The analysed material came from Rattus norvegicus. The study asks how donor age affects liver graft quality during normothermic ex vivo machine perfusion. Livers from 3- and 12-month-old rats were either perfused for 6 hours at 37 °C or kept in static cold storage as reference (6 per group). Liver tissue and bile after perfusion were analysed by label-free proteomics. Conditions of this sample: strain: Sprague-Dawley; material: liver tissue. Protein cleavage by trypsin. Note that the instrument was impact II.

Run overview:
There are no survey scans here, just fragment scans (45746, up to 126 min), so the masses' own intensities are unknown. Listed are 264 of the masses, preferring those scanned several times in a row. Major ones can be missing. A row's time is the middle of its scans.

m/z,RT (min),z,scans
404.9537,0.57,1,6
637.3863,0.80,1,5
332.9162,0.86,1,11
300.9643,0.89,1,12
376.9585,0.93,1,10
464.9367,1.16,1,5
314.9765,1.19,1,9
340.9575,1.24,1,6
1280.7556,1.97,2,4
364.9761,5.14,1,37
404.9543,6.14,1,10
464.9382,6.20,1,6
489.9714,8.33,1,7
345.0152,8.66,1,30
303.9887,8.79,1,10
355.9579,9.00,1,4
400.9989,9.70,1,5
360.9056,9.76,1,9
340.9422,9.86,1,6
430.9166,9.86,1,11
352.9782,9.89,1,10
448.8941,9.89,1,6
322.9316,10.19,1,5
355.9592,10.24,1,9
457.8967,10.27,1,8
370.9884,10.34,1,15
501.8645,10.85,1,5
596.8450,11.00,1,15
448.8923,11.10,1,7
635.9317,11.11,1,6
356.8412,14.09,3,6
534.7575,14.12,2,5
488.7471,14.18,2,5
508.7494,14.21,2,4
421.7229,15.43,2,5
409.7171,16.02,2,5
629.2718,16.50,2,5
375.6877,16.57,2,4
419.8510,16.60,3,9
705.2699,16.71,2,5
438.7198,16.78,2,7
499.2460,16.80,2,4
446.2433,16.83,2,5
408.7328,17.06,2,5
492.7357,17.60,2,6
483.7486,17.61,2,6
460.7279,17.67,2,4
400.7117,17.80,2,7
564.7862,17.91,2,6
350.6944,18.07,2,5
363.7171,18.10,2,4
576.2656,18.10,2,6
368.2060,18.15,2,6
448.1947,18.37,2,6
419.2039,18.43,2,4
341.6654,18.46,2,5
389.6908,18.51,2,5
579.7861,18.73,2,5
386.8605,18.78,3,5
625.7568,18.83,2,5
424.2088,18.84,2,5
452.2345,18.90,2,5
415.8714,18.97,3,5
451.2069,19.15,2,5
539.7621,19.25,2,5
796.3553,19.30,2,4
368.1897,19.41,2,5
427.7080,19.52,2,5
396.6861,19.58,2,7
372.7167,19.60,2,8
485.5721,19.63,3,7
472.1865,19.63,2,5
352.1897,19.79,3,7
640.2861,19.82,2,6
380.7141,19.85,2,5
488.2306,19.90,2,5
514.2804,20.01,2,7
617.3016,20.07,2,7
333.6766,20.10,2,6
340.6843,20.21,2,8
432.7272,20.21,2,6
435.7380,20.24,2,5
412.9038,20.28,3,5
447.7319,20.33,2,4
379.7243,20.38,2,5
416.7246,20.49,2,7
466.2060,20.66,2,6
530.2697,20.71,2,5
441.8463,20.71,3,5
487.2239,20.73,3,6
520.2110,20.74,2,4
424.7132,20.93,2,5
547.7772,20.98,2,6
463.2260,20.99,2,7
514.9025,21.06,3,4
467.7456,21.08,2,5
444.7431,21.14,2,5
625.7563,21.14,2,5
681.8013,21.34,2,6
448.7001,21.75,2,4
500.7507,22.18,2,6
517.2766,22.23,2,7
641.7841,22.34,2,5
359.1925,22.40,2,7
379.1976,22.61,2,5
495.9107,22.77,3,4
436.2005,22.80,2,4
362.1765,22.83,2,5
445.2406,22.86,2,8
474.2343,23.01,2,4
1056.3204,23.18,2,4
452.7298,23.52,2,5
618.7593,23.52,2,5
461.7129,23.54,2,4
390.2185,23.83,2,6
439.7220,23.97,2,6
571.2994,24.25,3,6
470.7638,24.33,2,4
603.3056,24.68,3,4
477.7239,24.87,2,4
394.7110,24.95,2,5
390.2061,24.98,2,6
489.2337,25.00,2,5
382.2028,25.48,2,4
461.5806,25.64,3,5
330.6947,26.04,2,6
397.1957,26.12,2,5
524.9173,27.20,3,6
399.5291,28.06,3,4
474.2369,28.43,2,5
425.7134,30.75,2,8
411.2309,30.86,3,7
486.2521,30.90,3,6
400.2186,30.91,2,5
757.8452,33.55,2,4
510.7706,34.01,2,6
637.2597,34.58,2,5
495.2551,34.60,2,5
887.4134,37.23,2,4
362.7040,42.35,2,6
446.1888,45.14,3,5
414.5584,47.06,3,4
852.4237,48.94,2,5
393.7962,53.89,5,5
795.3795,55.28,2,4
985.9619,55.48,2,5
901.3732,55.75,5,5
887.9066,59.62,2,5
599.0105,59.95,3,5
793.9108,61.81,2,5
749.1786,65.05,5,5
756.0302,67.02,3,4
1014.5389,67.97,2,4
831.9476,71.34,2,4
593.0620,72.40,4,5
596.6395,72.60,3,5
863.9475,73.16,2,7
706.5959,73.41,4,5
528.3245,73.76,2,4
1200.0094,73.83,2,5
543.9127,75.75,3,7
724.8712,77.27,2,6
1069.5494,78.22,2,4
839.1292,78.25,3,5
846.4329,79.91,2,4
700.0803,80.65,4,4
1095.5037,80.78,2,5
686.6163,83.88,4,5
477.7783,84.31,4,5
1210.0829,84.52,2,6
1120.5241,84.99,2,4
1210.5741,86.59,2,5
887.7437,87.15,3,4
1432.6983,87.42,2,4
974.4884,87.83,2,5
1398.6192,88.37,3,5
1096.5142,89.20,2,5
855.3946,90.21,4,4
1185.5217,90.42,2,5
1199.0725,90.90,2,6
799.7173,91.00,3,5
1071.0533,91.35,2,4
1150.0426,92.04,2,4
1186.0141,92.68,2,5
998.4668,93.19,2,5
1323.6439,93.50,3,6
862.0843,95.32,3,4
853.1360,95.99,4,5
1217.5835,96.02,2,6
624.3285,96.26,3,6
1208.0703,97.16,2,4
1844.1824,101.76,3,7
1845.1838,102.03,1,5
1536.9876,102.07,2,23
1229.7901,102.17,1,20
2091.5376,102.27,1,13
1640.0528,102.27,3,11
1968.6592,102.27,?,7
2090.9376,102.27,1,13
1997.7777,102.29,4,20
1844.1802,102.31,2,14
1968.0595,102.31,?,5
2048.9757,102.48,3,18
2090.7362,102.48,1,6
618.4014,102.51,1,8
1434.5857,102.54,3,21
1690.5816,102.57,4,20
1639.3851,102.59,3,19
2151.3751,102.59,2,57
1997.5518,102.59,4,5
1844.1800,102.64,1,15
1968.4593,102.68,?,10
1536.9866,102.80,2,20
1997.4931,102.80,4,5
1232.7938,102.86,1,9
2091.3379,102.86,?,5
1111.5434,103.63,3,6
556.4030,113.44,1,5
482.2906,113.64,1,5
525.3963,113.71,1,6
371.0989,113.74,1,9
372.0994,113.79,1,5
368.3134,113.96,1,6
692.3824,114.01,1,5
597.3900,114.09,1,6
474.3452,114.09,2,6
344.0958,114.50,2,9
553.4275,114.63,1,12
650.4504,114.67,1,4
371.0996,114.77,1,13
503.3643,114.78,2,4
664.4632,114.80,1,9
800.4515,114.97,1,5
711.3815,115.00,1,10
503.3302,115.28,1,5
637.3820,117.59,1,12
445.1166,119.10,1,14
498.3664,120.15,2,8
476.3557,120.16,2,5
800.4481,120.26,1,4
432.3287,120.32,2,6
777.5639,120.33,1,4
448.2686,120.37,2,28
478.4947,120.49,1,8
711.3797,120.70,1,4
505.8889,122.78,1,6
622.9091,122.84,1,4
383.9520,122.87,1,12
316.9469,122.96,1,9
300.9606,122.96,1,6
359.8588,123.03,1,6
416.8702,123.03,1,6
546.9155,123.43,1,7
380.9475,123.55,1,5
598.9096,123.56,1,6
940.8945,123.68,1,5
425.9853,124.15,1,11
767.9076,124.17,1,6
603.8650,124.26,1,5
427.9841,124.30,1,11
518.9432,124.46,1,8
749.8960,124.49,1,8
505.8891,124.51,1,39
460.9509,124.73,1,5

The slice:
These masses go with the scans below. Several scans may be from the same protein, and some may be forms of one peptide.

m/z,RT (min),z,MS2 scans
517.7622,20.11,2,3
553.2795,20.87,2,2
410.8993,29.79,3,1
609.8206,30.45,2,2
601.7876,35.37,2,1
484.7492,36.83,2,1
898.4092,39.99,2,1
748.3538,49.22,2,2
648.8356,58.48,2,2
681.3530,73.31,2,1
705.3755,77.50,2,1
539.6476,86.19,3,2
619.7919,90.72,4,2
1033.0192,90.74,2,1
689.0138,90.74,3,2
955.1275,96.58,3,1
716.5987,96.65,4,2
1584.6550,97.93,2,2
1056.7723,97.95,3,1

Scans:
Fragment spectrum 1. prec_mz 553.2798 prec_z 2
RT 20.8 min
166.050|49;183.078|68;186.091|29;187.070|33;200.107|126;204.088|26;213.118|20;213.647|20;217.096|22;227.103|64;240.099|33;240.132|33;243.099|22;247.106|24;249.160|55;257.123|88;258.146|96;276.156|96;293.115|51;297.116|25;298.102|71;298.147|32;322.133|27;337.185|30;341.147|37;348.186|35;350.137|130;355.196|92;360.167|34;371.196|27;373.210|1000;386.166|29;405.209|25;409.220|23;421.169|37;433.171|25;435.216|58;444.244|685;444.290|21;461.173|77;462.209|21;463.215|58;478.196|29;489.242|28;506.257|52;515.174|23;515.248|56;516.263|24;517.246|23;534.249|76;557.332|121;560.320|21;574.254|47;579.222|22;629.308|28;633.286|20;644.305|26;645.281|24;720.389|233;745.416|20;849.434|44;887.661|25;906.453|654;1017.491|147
Peptide call: AQGEYIAPEK (confident)
What each peak is:
276.156	y2
373.210	y3
444.244	y4
557.332	y5
720.389	y6
849.434	y7
906.453	y8
200.107	b2
257.123	b3
386.166	b4
258.146	y2-H2O
355.196	y3-H2O
1017.491	y9-NH3
183.078	b2-NH3
240.099	b3-NH3
644.305	b6-H2O
645.281	b6-NH3
187.070	int. GE
227.103	int. PE
293.115	int. EY
350.137	int. GEY
463.215	int. GEYI

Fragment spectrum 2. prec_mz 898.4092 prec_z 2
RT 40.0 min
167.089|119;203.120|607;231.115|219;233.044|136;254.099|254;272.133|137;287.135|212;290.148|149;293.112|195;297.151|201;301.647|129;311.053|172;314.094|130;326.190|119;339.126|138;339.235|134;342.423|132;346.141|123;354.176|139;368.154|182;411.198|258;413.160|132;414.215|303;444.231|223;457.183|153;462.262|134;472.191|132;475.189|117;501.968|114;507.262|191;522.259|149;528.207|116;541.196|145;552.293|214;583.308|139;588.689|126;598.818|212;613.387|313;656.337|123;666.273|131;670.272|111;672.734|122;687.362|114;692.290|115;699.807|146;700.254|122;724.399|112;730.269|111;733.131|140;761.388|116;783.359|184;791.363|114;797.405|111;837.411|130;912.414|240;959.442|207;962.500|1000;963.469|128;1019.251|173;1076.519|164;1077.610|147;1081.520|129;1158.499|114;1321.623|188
Peptide call: MVDESSANPGQQLYEK (fairly confident)
What each peak is:
552.293	y4
962.500	y8
1076.519	y9
1321.623	y12
783.359	y14^2
231.115	b2
346.141	b3
475.189	b4
457.183	b4-H2O
203.120	a2
411.198	int. PGQQ

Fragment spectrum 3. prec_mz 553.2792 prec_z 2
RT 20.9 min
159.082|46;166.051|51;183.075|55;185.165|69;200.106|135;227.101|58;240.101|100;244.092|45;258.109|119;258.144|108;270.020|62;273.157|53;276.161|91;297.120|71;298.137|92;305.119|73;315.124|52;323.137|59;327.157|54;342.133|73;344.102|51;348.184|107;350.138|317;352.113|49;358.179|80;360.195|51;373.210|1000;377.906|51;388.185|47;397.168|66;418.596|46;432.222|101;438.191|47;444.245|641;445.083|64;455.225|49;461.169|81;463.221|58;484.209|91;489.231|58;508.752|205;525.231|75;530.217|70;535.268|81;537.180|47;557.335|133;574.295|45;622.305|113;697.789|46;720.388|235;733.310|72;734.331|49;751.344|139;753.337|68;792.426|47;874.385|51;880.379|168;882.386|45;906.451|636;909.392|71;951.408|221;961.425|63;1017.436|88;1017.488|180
The same precursor as scan 1 and at about the same time. Shared peaks include that scan's b2, y2, y3, y4, y5, y6 and y8.
Peptide call: AQGEYIAPEK (confident)
What each peak is:
276.161	y2
373.210	y3
444.245	y4
557.335	y5
720.388	y6
906.451	y8
200.106	b2
258.144	y2-H2O
1017.488	y9-NH3
508.752	y9-H2O^2
183.075	b2-NH3
240.101	b3-NH3
350.138	int. GEY
463.221	int. GEYI

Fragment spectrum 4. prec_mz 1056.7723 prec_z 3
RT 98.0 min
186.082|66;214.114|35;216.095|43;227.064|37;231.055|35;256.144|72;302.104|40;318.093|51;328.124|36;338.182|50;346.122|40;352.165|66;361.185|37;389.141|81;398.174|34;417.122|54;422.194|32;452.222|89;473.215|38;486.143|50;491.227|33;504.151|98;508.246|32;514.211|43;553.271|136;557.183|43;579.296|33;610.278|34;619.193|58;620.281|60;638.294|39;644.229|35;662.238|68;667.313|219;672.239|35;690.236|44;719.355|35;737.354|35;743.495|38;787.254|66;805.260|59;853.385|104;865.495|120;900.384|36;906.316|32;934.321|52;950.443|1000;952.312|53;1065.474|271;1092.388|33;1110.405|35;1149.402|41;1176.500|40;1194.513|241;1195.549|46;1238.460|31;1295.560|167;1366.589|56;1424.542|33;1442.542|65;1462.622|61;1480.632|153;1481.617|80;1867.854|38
Peptide call: GEDDSWDFGTGAGFFVNATEDPWNTNYR (confident)
What each peak is:
338.182	y2
452.222	y3
553.271	y4
667.313	y5
853.385	y6
950.443	y7
1065.474	y8
1194.513	y9
1295.560	y10
1366.589	y11
1480.632	y12
302.104	b3
417.122	b4
504.151	b5
690.236	b6
805.260	b7
1110.405	b10
1238.460	b12
1442.542	b14
1176.500	y9-H2O
1462.622	y12-H2O
486.143	b5-H2O
787.254	b7-H2O
934.321	b8-H2O
1092.388	b10-H2O
1149.402	b11-H2O
1424.542	b14-H2O
662.238	a6
216.095	int. NT
318.093	int. DDS
346.122	int. TED
352.165	int. GFF
361.185	int. FVN
389.141	int. DSW

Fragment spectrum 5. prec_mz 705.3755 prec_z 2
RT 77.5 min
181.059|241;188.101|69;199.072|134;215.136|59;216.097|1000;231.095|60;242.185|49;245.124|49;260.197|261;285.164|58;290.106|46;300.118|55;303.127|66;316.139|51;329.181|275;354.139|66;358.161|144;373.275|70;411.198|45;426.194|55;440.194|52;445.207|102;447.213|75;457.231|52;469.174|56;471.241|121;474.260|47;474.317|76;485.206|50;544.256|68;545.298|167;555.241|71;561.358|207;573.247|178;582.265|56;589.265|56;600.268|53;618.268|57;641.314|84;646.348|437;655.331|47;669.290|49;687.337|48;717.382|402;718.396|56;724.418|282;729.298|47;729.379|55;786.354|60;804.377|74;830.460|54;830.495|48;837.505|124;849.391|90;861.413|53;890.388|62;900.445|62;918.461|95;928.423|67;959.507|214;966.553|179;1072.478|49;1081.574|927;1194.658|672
Peptide call: SQIDELYSTIKI (confident)
What each peak is:
260.197	y2
373.275	y3
561.358	y5
724.418	y6
837.505	y7
966.553	y8
1081.574	y9
1194.658	y10
216.097	b2
329.181	b3
573.247	b5
849.391	b7
242.185	y2-H2O
199.072	b2-NH3
426.194	b4-H2O
555.241	b5-H2O
188.101	a2
215.136	int. TI
358.161	int. IDE
471.241	int. IDEL

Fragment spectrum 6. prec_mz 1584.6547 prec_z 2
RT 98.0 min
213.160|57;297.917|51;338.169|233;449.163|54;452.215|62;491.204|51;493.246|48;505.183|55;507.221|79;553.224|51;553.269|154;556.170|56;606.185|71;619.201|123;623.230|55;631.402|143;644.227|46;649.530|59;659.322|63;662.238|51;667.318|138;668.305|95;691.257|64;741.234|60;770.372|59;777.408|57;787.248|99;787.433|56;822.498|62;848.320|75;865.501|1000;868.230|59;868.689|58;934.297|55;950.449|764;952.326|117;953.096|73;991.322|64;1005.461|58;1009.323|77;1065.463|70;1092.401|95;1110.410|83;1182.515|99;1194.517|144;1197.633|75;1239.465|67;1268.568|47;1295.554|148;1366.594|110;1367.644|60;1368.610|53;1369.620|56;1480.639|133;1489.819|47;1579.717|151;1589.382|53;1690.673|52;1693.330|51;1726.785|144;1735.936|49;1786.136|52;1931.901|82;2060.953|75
The same neutral mass as scan 4, at another charge and at about the same time. The peaks in common include scan 4's y4, y5, y7, y8, y9, y10, y11 and y12.
Peptide call: GEDDSWDFGTGAGFFVNATEDPWNTNYR (fairly confident)
What each peak is:
553.269	y4
667.318	y5
950.449	y7
1065.463	y8
1194.517	y9
1295.554	y10
1366.594	y11
1480.639	y12
1579.717	y13
1726.785	y14
1182.515	y21^2
952.326	b8
1110.410	b10
787.248	b7-H2O
1092.401	b10-H2O

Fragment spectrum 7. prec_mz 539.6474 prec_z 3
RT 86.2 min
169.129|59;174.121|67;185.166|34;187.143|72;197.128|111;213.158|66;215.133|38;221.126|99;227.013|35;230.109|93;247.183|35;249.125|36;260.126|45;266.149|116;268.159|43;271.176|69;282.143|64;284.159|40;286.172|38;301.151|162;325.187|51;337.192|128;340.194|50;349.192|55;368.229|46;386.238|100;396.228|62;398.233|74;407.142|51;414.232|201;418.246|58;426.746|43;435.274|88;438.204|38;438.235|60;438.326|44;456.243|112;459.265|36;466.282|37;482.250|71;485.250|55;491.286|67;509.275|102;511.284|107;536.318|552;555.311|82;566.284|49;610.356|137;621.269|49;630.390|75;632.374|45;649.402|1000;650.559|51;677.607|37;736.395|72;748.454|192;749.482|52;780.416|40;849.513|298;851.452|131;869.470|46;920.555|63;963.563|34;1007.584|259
Peptide call: ITGAAPVSATVLTFLR (confident)
What each peak is:
435.274	y3
536.318	y4
649.402	y5
849.513	y7
920.555	y8
1007.584	y9
414.232	b5
511.284	b6
610.356	b7
869.470	b10
271.176	y2-NH3
418.246	y3-NH3
632.374	y5-NH3
197.128	b2-H2O
325.187	b4-H2O
396.228	b5-H2O
851.452	b10-H2O
187.143	a2
386.238	a5
185.166	int. VL-CO
213.158	int. VL
221.126	int. TF-CO
249.125	int. TF
266.149	int. PVS-H2O
284.159	int. PVS
301.151	int. TGAA
456.243	int. PVSAT
555.311	int. PVSATV

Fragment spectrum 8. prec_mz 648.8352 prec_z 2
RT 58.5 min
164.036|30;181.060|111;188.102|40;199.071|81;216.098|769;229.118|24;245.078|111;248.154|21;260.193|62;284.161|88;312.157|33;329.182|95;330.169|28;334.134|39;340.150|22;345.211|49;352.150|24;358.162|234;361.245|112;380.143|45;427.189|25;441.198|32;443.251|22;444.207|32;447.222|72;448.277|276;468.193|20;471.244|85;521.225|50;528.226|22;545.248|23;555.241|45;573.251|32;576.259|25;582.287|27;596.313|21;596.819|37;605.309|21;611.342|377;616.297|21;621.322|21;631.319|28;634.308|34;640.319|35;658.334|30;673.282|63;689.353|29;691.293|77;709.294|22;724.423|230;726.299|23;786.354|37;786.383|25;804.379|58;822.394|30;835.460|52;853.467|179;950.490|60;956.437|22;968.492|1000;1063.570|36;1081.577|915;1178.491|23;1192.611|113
Relative to scan 5, the neutral mass is about 113.08 Da lighter. Shared peaks include scan 5's b2, b3 and b5. Moved by the same mass: scan 5's y5 to 448.277 (y4 here), y6 to 611.342 (y5 here), y7 to 724.423 (y6 here), y8 to 853.467 (y7 here), y9 to 968.492 (y8 here).
Peptide call: SQIDELYSTIK (confident)
What each peak is:
361.245	y3
448.277	y4
611.342	y5
724.423	y6
853.467	y7
968.492	y8
1081.577	y9
216.098	b2
329.182	b3
444.207	b4
573.251	b5
835.460	y7-H2O
950.490	y8-H2O
1063.570	y9-H2O
1192.611	y10-NH3
596.313	y10-H2O^2
199.071	b2-NH3
312.157	b3-NH3
555.241	b5-H2O
188.102	a2
640.319	prec-NH3^2
229.118	int. ID
245.078	int. DE
340.150	int. IDE-H2O
352.150	int. YST
358.162	int. IDE
471.244	int. IDEL
521.225	int. DELY

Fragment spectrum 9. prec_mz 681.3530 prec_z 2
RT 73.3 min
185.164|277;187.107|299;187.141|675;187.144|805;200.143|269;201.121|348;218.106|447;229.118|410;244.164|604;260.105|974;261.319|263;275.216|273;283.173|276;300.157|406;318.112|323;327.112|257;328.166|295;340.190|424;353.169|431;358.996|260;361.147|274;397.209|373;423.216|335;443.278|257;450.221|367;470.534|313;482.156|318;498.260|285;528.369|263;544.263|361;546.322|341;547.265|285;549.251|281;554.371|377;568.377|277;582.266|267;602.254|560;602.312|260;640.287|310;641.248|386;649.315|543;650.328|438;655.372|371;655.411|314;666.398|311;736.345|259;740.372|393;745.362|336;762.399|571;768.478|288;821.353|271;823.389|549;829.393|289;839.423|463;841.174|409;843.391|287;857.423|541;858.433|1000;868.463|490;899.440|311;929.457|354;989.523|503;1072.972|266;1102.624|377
Peptide call: MQLGAVLPEFEK (fairly confident)
What each peak is:
423.216	y3
649.315	y5
762.399	y6
989.523	y9
260.105	b2

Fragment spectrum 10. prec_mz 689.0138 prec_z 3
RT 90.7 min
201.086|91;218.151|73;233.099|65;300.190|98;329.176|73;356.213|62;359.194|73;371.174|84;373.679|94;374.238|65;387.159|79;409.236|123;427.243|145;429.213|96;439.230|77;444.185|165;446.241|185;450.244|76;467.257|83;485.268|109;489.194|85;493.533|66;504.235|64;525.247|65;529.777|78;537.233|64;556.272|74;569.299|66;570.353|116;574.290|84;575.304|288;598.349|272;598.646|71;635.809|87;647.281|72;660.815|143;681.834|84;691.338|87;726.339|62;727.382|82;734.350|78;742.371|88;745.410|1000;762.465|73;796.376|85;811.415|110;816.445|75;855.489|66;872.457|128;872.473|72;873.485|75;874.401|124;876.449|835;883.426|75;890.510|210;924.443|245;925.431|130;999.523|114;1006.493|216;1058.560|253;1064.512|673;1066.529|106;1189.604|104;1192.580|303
Peptide call: SVIQGLFQQGMMGIEVEAK (confident)
What each peak is:
218.151	y2
575.304	y5
876.449	y8
1064.512	y10
1192.580	y11
660.815	y12^2
734.350	y13^2
883.426	y16^2
300.190	b3
485.268	b5
598.349	b6
745.410	b7
873.485	b8
1058.560	b10
1189.604	b11
329.176	y3-H2O
467.257	b5-H2O
855.489	b8-H2O
201.086	int. EA
446.241	int. QGLF

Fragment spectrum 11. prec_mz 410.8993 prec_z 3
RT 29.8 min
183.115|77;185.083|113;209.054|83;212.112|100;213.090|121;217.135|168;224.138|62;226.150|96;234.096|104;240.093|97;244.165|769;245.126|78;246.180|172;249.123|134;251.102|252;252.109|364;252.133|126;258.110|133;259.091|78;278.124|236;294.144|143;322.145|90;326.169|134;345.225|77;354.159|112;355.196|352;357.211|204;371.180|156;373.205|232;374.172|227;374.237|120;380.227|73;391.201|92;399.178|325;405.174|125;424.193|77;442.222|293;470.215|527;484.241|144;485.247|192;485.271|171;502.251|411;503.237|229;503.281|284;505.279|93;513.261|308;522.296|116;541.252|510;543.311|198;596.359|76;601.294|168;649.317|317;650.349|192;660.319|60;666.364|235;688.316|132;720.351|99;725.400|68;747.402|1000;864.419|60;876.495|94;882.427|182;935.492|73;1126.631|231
Peptide call: NAGLKPFEQVK (confident)
What each peak is:
246.180	y2
374.237	y3
503.281	y4
650.349	y5
747.402	y6
357.211	y3-NH3
485.271	y4-H2O

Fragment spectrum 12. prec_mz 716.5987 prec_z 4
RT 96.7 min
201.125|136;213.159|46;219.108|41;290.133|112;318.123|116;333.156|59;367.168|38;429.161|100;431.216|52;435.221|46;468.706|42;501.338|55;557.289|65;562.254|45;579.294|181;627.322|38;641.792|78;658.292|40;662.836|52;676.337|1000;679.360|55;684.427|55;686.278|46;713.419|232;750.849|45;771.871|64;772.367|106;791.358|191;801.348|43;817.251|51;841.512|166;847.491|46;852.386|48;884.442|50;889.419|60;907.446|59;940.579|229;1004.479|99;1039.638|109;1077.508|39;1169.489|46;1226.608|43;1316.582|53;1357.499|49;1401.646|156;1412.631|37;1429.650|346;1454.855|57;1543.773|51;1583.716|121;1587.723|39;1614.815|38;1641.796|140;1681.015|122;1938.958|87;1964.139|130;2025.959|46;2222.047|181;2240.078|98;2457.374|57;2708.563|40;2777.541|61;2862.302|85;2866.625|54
Peptide call: MWISNAEHAELFLVFANVDPPSGYR (fairly confident)
What each peak is:
579.294	y5
676.337	y6
791.358	y7
1004.479	y9
318.123	b2
431.216	b3
1169.489	b10
641.792	b11^2
1429.650	b12
771.871	b13^2
1641.796	b14
562.254	y5-NH3
1412.631	b12-NH3
1226.608	b22-NH3^2
290.133	a2
1401.646	a12
213.159	int. LV
333.156	int. FAN
772.367	b13^2 M+1

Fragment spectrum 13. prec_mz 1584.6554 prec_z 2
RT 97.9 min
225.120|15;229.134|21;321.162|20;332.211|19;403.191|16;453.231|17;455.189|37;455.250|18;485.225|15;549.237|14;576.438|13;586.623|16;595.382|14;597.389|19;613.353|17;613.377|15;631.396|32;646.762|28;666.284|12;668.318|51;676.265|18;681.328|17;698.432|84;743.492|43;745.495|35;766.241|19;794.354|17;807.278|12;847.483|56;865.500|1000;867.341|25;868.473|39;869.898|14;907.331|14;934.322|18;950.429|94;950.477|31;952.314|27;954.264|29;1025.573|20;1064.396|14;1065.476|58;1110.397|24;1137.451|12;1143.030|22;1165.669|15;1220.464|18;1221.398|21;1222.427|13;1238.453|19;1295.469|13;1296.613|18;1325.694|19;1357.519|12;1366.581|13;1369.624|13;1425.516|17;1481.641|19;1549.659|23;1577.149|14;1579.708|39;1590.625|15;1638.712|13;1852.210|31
Same neutral mass as scan 4, in a different charge state and at about the same time. Shared peaks include that scan's b10, b12, y7, y8 and y11.
Peptide call: GEDDSWDFGTGAGFFVNATEDPWNTNYR (fairly confident)
What each peak is:
950.429	y7
1065.476	y8
1366.581	y11
1579.708	y13
952.314	b8
1110.397	b10
1238.453	b12
1295.469	b13
321.162	y2-NH3
934.322	b8-H2O
1220.464	b12-H2O

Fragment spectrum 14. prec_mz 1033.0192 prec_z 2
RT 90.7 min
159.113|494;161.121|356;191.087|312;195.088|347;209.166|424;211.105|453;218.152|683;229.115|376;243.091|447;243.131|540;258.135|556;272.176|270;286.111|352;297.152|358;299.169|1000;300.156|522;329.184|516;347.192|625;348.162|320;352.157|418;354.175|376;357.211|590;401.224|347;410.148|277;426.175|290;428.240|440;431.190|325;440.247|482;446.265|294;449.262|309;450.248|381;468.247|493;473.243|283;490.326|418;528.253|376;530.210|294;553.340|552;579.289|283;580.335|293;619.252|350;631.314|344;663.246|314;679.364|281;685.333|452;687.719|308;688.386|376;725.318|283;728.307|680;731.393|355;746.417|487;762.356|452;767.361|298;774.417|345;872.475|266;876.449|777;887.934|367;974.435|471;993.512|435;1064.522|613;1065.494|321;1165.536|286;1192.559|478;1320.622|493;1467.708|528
The same neutral mass as scan 10, at another charge and at about the same time. Shared peaks include scan 10's y2, y8, y10 and y11.
Peptide call: SVIQGLFQQGMMGIEVEAK (confident)
What each peak is:
218.152	y2
347.192	y3
446.265	y4
688.386	y6
876.449	y8
1064.522	y10
1192.559	y11
1467.708	y13
1320.622	b12
329.184	y3-H2O
468.247	b5-NH3
580.335	b6-H2O
159.113	a2
299.169	int. IQG
300.156	int. GIE

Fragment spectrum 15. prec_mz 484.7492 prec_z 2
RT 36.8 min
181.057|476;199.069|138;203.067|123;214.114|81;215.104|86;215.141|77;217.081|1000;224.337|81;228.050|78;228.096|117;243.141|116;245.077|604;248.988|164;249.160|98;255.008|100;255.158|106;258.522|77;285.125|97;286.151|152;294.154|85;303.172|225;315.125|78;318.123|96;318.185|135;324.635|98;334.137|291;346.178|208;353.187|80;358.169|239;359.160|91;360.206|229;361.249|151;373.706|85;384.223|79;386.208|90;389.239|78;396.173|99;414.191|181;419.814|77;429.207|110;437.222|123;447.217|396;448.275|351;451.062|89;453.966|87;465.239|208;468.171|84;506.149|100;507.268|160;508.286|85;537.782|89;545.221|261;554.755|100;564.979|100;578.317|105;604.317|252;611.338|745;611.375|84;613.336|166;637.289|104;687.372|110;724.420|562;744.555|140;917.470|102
Against scan 8, this peptide measures about 328.17 Da lighter. Shared peaks include scan 8's y3, y4, y5 and y6. Shifted by that mass: that scan's b5 to 245.077 (b2 here).
Peptide call: DELYSTIK (confident)
What each peak is:
361.249	y3
448.275	y4
611.338	y5
724.420	y6
245.077	b2
217.081	a2

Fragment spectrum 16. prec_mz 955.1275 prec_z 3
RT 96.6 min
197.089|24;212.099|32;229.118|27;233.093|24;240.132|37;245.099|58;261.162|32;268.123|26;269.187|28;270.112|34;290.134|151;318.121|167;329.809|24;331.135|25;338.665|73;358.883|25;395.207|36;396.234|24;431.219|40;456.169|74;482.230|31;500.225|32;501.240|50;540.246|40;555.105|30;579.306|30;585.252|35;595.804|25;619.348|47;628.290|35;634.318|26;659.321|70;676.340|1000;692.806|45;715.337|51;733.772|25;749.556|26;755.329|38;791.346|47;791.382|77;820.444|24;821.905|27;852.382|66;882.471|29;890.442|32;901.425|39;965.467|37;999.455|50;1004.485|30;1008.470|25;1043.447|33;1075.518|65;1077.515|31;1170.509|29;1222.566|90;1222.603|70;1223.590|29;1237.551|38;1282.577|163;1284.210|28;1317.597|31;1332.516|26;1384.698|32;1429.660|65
The same neutral mass as scan 12, at another charge and at about the same time. The peaks in common include that scan's b2, b3, b12, y6 and y9.
Peptide call: MWISNAEHAELFLVFANVDPPSGYR (confident)
What each peak is:
395.207	y3
482.230	y4
676.340	y6
791.382	y7
890.442	y8
1004.485	y9
1075.518	y10
1222.603	y11
318.121	b2
431.219	b3
585.252	b10^2
1282.577	b11
1429.660	b12
715.337	b12^2
659.321	y6-NH3
500.225	b4-H2O
290.134	a2
261.162	int. LF

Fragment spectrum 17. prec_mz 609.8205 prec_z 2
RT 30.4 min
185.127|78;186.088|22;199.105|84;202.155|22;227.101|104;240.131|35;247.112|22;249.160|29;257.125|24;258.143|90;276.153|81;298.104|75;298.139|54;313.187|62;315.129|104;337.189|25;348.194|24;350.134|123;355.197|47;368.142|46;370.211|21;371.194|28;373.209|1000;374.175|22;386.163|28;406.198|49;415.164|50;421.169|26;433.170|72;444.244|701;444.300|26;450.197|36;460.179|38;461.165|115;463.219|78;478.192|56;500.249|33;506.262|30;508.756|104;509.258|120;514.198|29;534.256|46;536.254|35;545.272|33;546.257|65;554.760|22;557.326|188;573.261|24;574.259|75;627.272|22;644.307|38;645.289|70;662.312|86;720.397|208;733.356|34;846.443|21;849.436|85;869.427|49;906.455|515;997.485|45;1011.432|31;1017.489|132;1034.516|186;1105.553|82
Against scan 1, the neutral mass is about 113.08 Da heavier. The peaks in common include that scan's y2, y3, y4, y5, y6, y7 and y8. Shifted by that mass: scan 1's b2 to 313.187 (b3 here), b3 to 370.211 (b4 here).
Peptide call: LAQGEYIAPEK (confident)
What each peak is:
276.153	y2
373.209	y3
444.244	y4
557.326	y5
720.397	y6
849.436	y7
906.455	y8
1034.516	y9
1105.553	y10
185.127	b2
313.187	b3
370.211	b4
662.312	b6
846.443	b8
258.143	y2-H2O
355.197	y3-H2O
1017.489	y9-NH3
508.756	y9-H2O^2
509.258	y9-NH3^2
644.307	b6-H2O
645.289	b6-NH3
186.088	int. QG
227.101	int. PE
257.125	int. AQG
298.139	int. APE
315.129	int. QGE
348.194	int. YIA
350.134	int. GEY
406.198	int. EYI
463.219	int. GEYI
478.192	int. QGEY

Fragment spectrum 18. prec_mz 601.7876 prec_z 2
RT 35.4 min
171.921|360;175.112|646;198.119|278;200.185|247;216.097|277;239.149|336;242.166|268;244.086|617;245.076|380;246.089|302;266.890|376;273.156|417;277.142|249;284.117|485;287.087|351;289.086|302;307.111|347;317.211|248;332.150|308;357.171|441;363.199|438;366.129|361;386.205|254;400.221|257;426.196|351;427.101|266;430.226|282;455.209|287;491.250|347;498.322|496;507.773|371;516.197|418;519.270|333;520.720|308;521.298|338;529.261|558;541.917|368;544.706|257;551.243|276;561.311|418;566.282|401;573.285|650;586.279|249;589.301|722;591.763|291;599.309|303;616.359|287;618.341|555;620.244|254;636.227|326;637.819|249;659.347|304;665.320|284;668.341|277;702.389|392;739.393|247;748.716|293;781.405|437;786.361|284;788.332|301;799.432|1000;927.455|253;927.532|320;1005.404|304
Peptide call: SGNYYVIN[Deamidated]GSK (tentative)
What each peak is:
519.270	y5
618.341	y6
781.405	y7
273.156	y3-H2O
927.455	y8-NH3

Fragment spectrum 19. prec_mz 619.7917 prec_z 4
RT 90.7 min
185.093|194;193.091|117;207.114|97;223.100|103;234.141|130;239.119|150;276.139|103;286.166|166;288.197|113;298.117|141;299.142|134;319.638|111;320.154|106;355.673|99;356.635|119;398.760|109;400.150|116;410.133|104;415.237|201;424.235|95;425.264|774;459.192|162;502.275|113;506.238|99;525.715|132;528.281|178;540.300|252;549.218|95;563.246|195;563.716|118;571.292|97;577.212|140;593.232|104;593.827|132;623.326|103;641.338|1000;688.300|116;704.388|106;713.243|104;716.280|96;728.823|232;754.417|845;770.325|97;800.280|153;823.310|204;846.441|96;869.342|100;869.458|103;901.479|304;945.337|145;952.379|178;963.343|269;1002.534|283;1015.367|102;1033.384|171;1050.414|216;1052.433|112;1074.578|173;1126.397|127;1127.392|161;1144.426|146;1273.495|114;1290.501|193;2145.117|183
Peptide call: QEGYDHSYYFIATFITDHIR (fairly confident)
What each peak is:
425.264	y3
641.338	y5
754.417	y6
901.479	y7
1002.534	y8
593.827	y10^2
593.232	b5
1290.501	b10
623.326	y5-H2O
528.281	y9-H2O^2
713.243	b6-NH3
356.635	b6-H2O^2
800.280	b7-NH3
400.150	b7-H2O^2
963.343	b8-NH3
1126.397	b9-NH3
563.716	b9-NH3^2
1273.495	b10-NH3
728.823	b12-H2O^2
1127.392	b9-NH3 M+1

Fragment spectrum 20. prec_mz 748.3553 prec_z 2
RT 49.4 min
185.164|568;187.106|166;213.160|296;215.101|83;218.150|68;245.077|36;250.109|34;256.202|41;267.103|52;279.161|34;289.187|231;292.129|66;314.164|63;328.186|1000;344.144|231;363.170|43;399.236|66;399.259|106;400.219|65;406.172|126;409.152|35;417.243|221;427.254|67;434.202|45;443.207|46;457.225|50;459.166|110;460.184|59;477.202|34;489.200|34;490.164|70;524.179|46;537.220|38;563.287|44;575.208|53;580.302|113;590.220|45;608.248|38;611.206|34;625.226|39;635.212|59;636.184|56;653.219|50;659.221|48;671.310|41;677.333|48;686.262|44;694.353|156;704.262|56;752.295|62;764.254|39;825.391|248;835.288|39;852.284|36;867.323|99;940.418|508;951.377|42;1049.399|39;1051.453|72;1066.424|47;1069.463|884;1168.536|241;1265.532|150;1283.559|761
Peptide call: LVDVEDMNYQAAK (confident)
What each peak is:
218.150	y2
289.187	y3
417.243	y4
580.302	y5
694.353	y6
825.391	y7
940.418	y8
1069.463	y9
1168.536	y10
1283.559	y11
213.160	b2
328.186	b3
427.254	b4
399.236	y4-H2O
400.219	y4-NH3
563.287	y5-NH3
677.333	y6-NH3
1051.453	y9-H2O
1265.532	y11-H2O
185.164	a2
399.259	a4
187.106	int. VD-CO
215.101	int. VD
245.077	int. ED
292.129	int. YQ
344.144	int. DVE
406.172	int. NYQ
409.152	int. MNY
434.202	int. YQAA
524.179	int. DMNY

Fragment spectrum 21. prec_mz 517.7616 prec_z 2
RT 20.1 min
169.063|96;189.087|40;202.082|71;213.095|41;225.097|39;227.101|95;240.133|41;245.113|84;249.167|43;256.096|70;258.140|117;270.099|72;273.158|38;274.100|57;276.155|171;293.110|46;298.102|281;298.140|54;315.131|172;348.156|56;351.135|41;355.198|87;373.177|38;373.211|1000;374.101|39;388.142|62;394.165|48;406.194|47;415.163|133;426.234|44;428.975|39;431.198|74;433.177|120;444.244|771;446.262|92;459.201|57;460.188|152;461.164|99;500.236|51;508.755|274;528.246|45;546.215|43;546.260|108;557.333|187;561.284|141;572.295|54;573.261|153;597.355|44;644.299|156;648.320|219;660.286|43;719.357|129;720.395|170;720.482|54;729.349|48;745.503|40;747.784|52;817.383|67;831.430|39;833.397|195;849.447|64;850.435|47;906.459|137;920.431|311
Relative to scan 3, the neutral mass is about 71.04 Da lighter. Shared peaks include scan 3's y2, y3, y4, y5, y6 and y8.
Peptide call: QGEYIAPEK (confident)
What each peak is:
276.155	y2
373.211	y3
444.244	y4
557.333	y5
720.395	y6
849.447	y7
906.459	y8
315.131	b3
258.140	y2-H2O
355.198	y3-H2O
426.234	y4-H2O
831.430	y7-H2O
169.063	b2-NH3
298.102	b3-NH3
460.188	b4-H2O
461.164	b4-NH3
573.261	b5-H2O
644.299	b6-H2O
508.755	prec-H2O^2
227.101	int. PE
298.140	int. APE

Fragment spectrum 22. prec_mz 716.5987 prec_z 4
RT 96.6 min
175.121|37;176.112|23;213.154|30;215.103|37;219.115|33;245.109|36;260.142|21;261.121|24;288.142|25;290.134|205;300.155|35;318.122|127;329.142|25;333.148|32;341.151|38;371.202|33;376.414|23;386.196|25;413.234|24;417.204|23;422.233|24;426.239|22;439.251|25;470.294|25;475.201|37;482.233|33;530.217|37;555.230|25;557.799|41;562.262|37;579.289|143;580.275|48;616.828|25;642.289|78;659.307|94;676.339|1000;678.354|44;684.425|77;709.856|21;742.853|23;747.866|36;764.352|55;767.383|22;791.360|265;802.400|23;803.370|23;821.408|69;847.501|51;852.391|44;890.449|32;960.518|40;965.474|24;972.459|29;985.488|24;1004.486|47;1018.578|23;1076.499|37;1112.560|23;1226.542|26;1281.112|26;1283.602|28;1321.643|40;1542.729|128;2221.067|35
Same precursor as scan 12 and at about the same time. Recurring here: that scan's b2, y5, y6, y7 and y9.
Peptide call: MWISNAEHAELFLVFANVDPPSGYR (fairly confident)
What each peak is:
175.121	y1
482.233	y4
579.289	y5
676.339	y6
791.360	y7
890.449	y8
1004.486	y9
1321.643	y12
318.122	b2
1542.729	b13
821.408	b14^2
562.262	y5-NH3
659.307	y6-NH3
290.134	a2
215.103	int. VD
329.142	int. NVD

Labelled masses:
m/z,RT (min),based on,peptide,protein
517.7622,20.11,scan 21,QGEYIAPEK,Acsl1 (or a close relative)
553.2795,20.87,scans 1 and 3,AQGEYIAPEK,Acsl1 (or a close relative)
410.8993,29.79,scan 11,NAGLKPFEQVK,Acsl1
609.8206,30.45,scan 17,LAQGEYIAPEK,Acsl1 (or a close relative)
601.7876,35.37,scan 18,SGNYYVIN[Deamidated]GSK (uncertain),"Acadsb, if the peptide is right"
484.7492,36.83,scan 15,DELYSTIK,Acsl1
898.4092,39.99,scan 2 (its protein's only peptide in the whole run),MVDESSANPGQQLYEK,Gck (rests on one peptide)
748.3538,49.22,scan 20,LVDVEDMNYQAAK,Acsl1
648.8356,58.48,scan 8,SQIDELYSTIK,Acsl1
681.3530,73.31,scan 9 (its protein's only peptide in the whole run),MQLGAVLPEFEK,Slc25a16 (rests on one peptide)
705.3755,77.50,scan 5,SQIDELYSTIKI,Acsl1
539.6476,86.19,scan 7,ITGAAPVSATVLTFLR,Acsl1
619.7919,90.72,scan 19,QEGYDHSYYFIATFITDHIR,Esd
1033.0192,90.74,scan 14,SVIQGLFQQGMMGIEVEAK,Acadsb
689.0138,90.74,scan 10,SVIQGLFQQGMMGIEVEAK,Acadsb
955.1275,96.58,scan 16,MWISNAEHAELFLVFANVDPPSGYR,Acadsb
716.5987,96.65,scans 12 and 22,MWISNAEHAELFLVFANVDPPSGYR,Acadsb
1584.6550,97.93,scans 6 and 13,GEDDSWDFGTGAGFFVNATEDPWNTNYR,Esd
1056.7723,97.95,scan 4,GEDDSWDFGTGAGFFVNATEDPWNTNYR,Esd

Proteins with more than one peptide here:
- Scans 1, 3, 5, 7, 8, 11, 15, 17, 20 and 21: 9 peptides of Long-chain-fatty-acid--CoA ligase 1 (Acsl1, P18163). These scans cover residues 433-448, 492-504, 563-573, 645-655 and 688-699 of its 699 residues. 3 of the peptides could also come from a close relative.
- Scans 4, 6, 13 and 19: 2 peptides of S-formylglutathione hydrolase (Esd, B0BNE5). These scans cover residues 92-119 and 255-274 of its 282 residues.
- Scans 10, 12, 14, 16 and 22: 2 peptides of Short/branched chain specific acyl-CoA dehydrogenase, mitochondrial (Acadsb, P70584). These scans cover residues 92-110 and 206-230 of its 432 residues. Scan 18 may belong here too.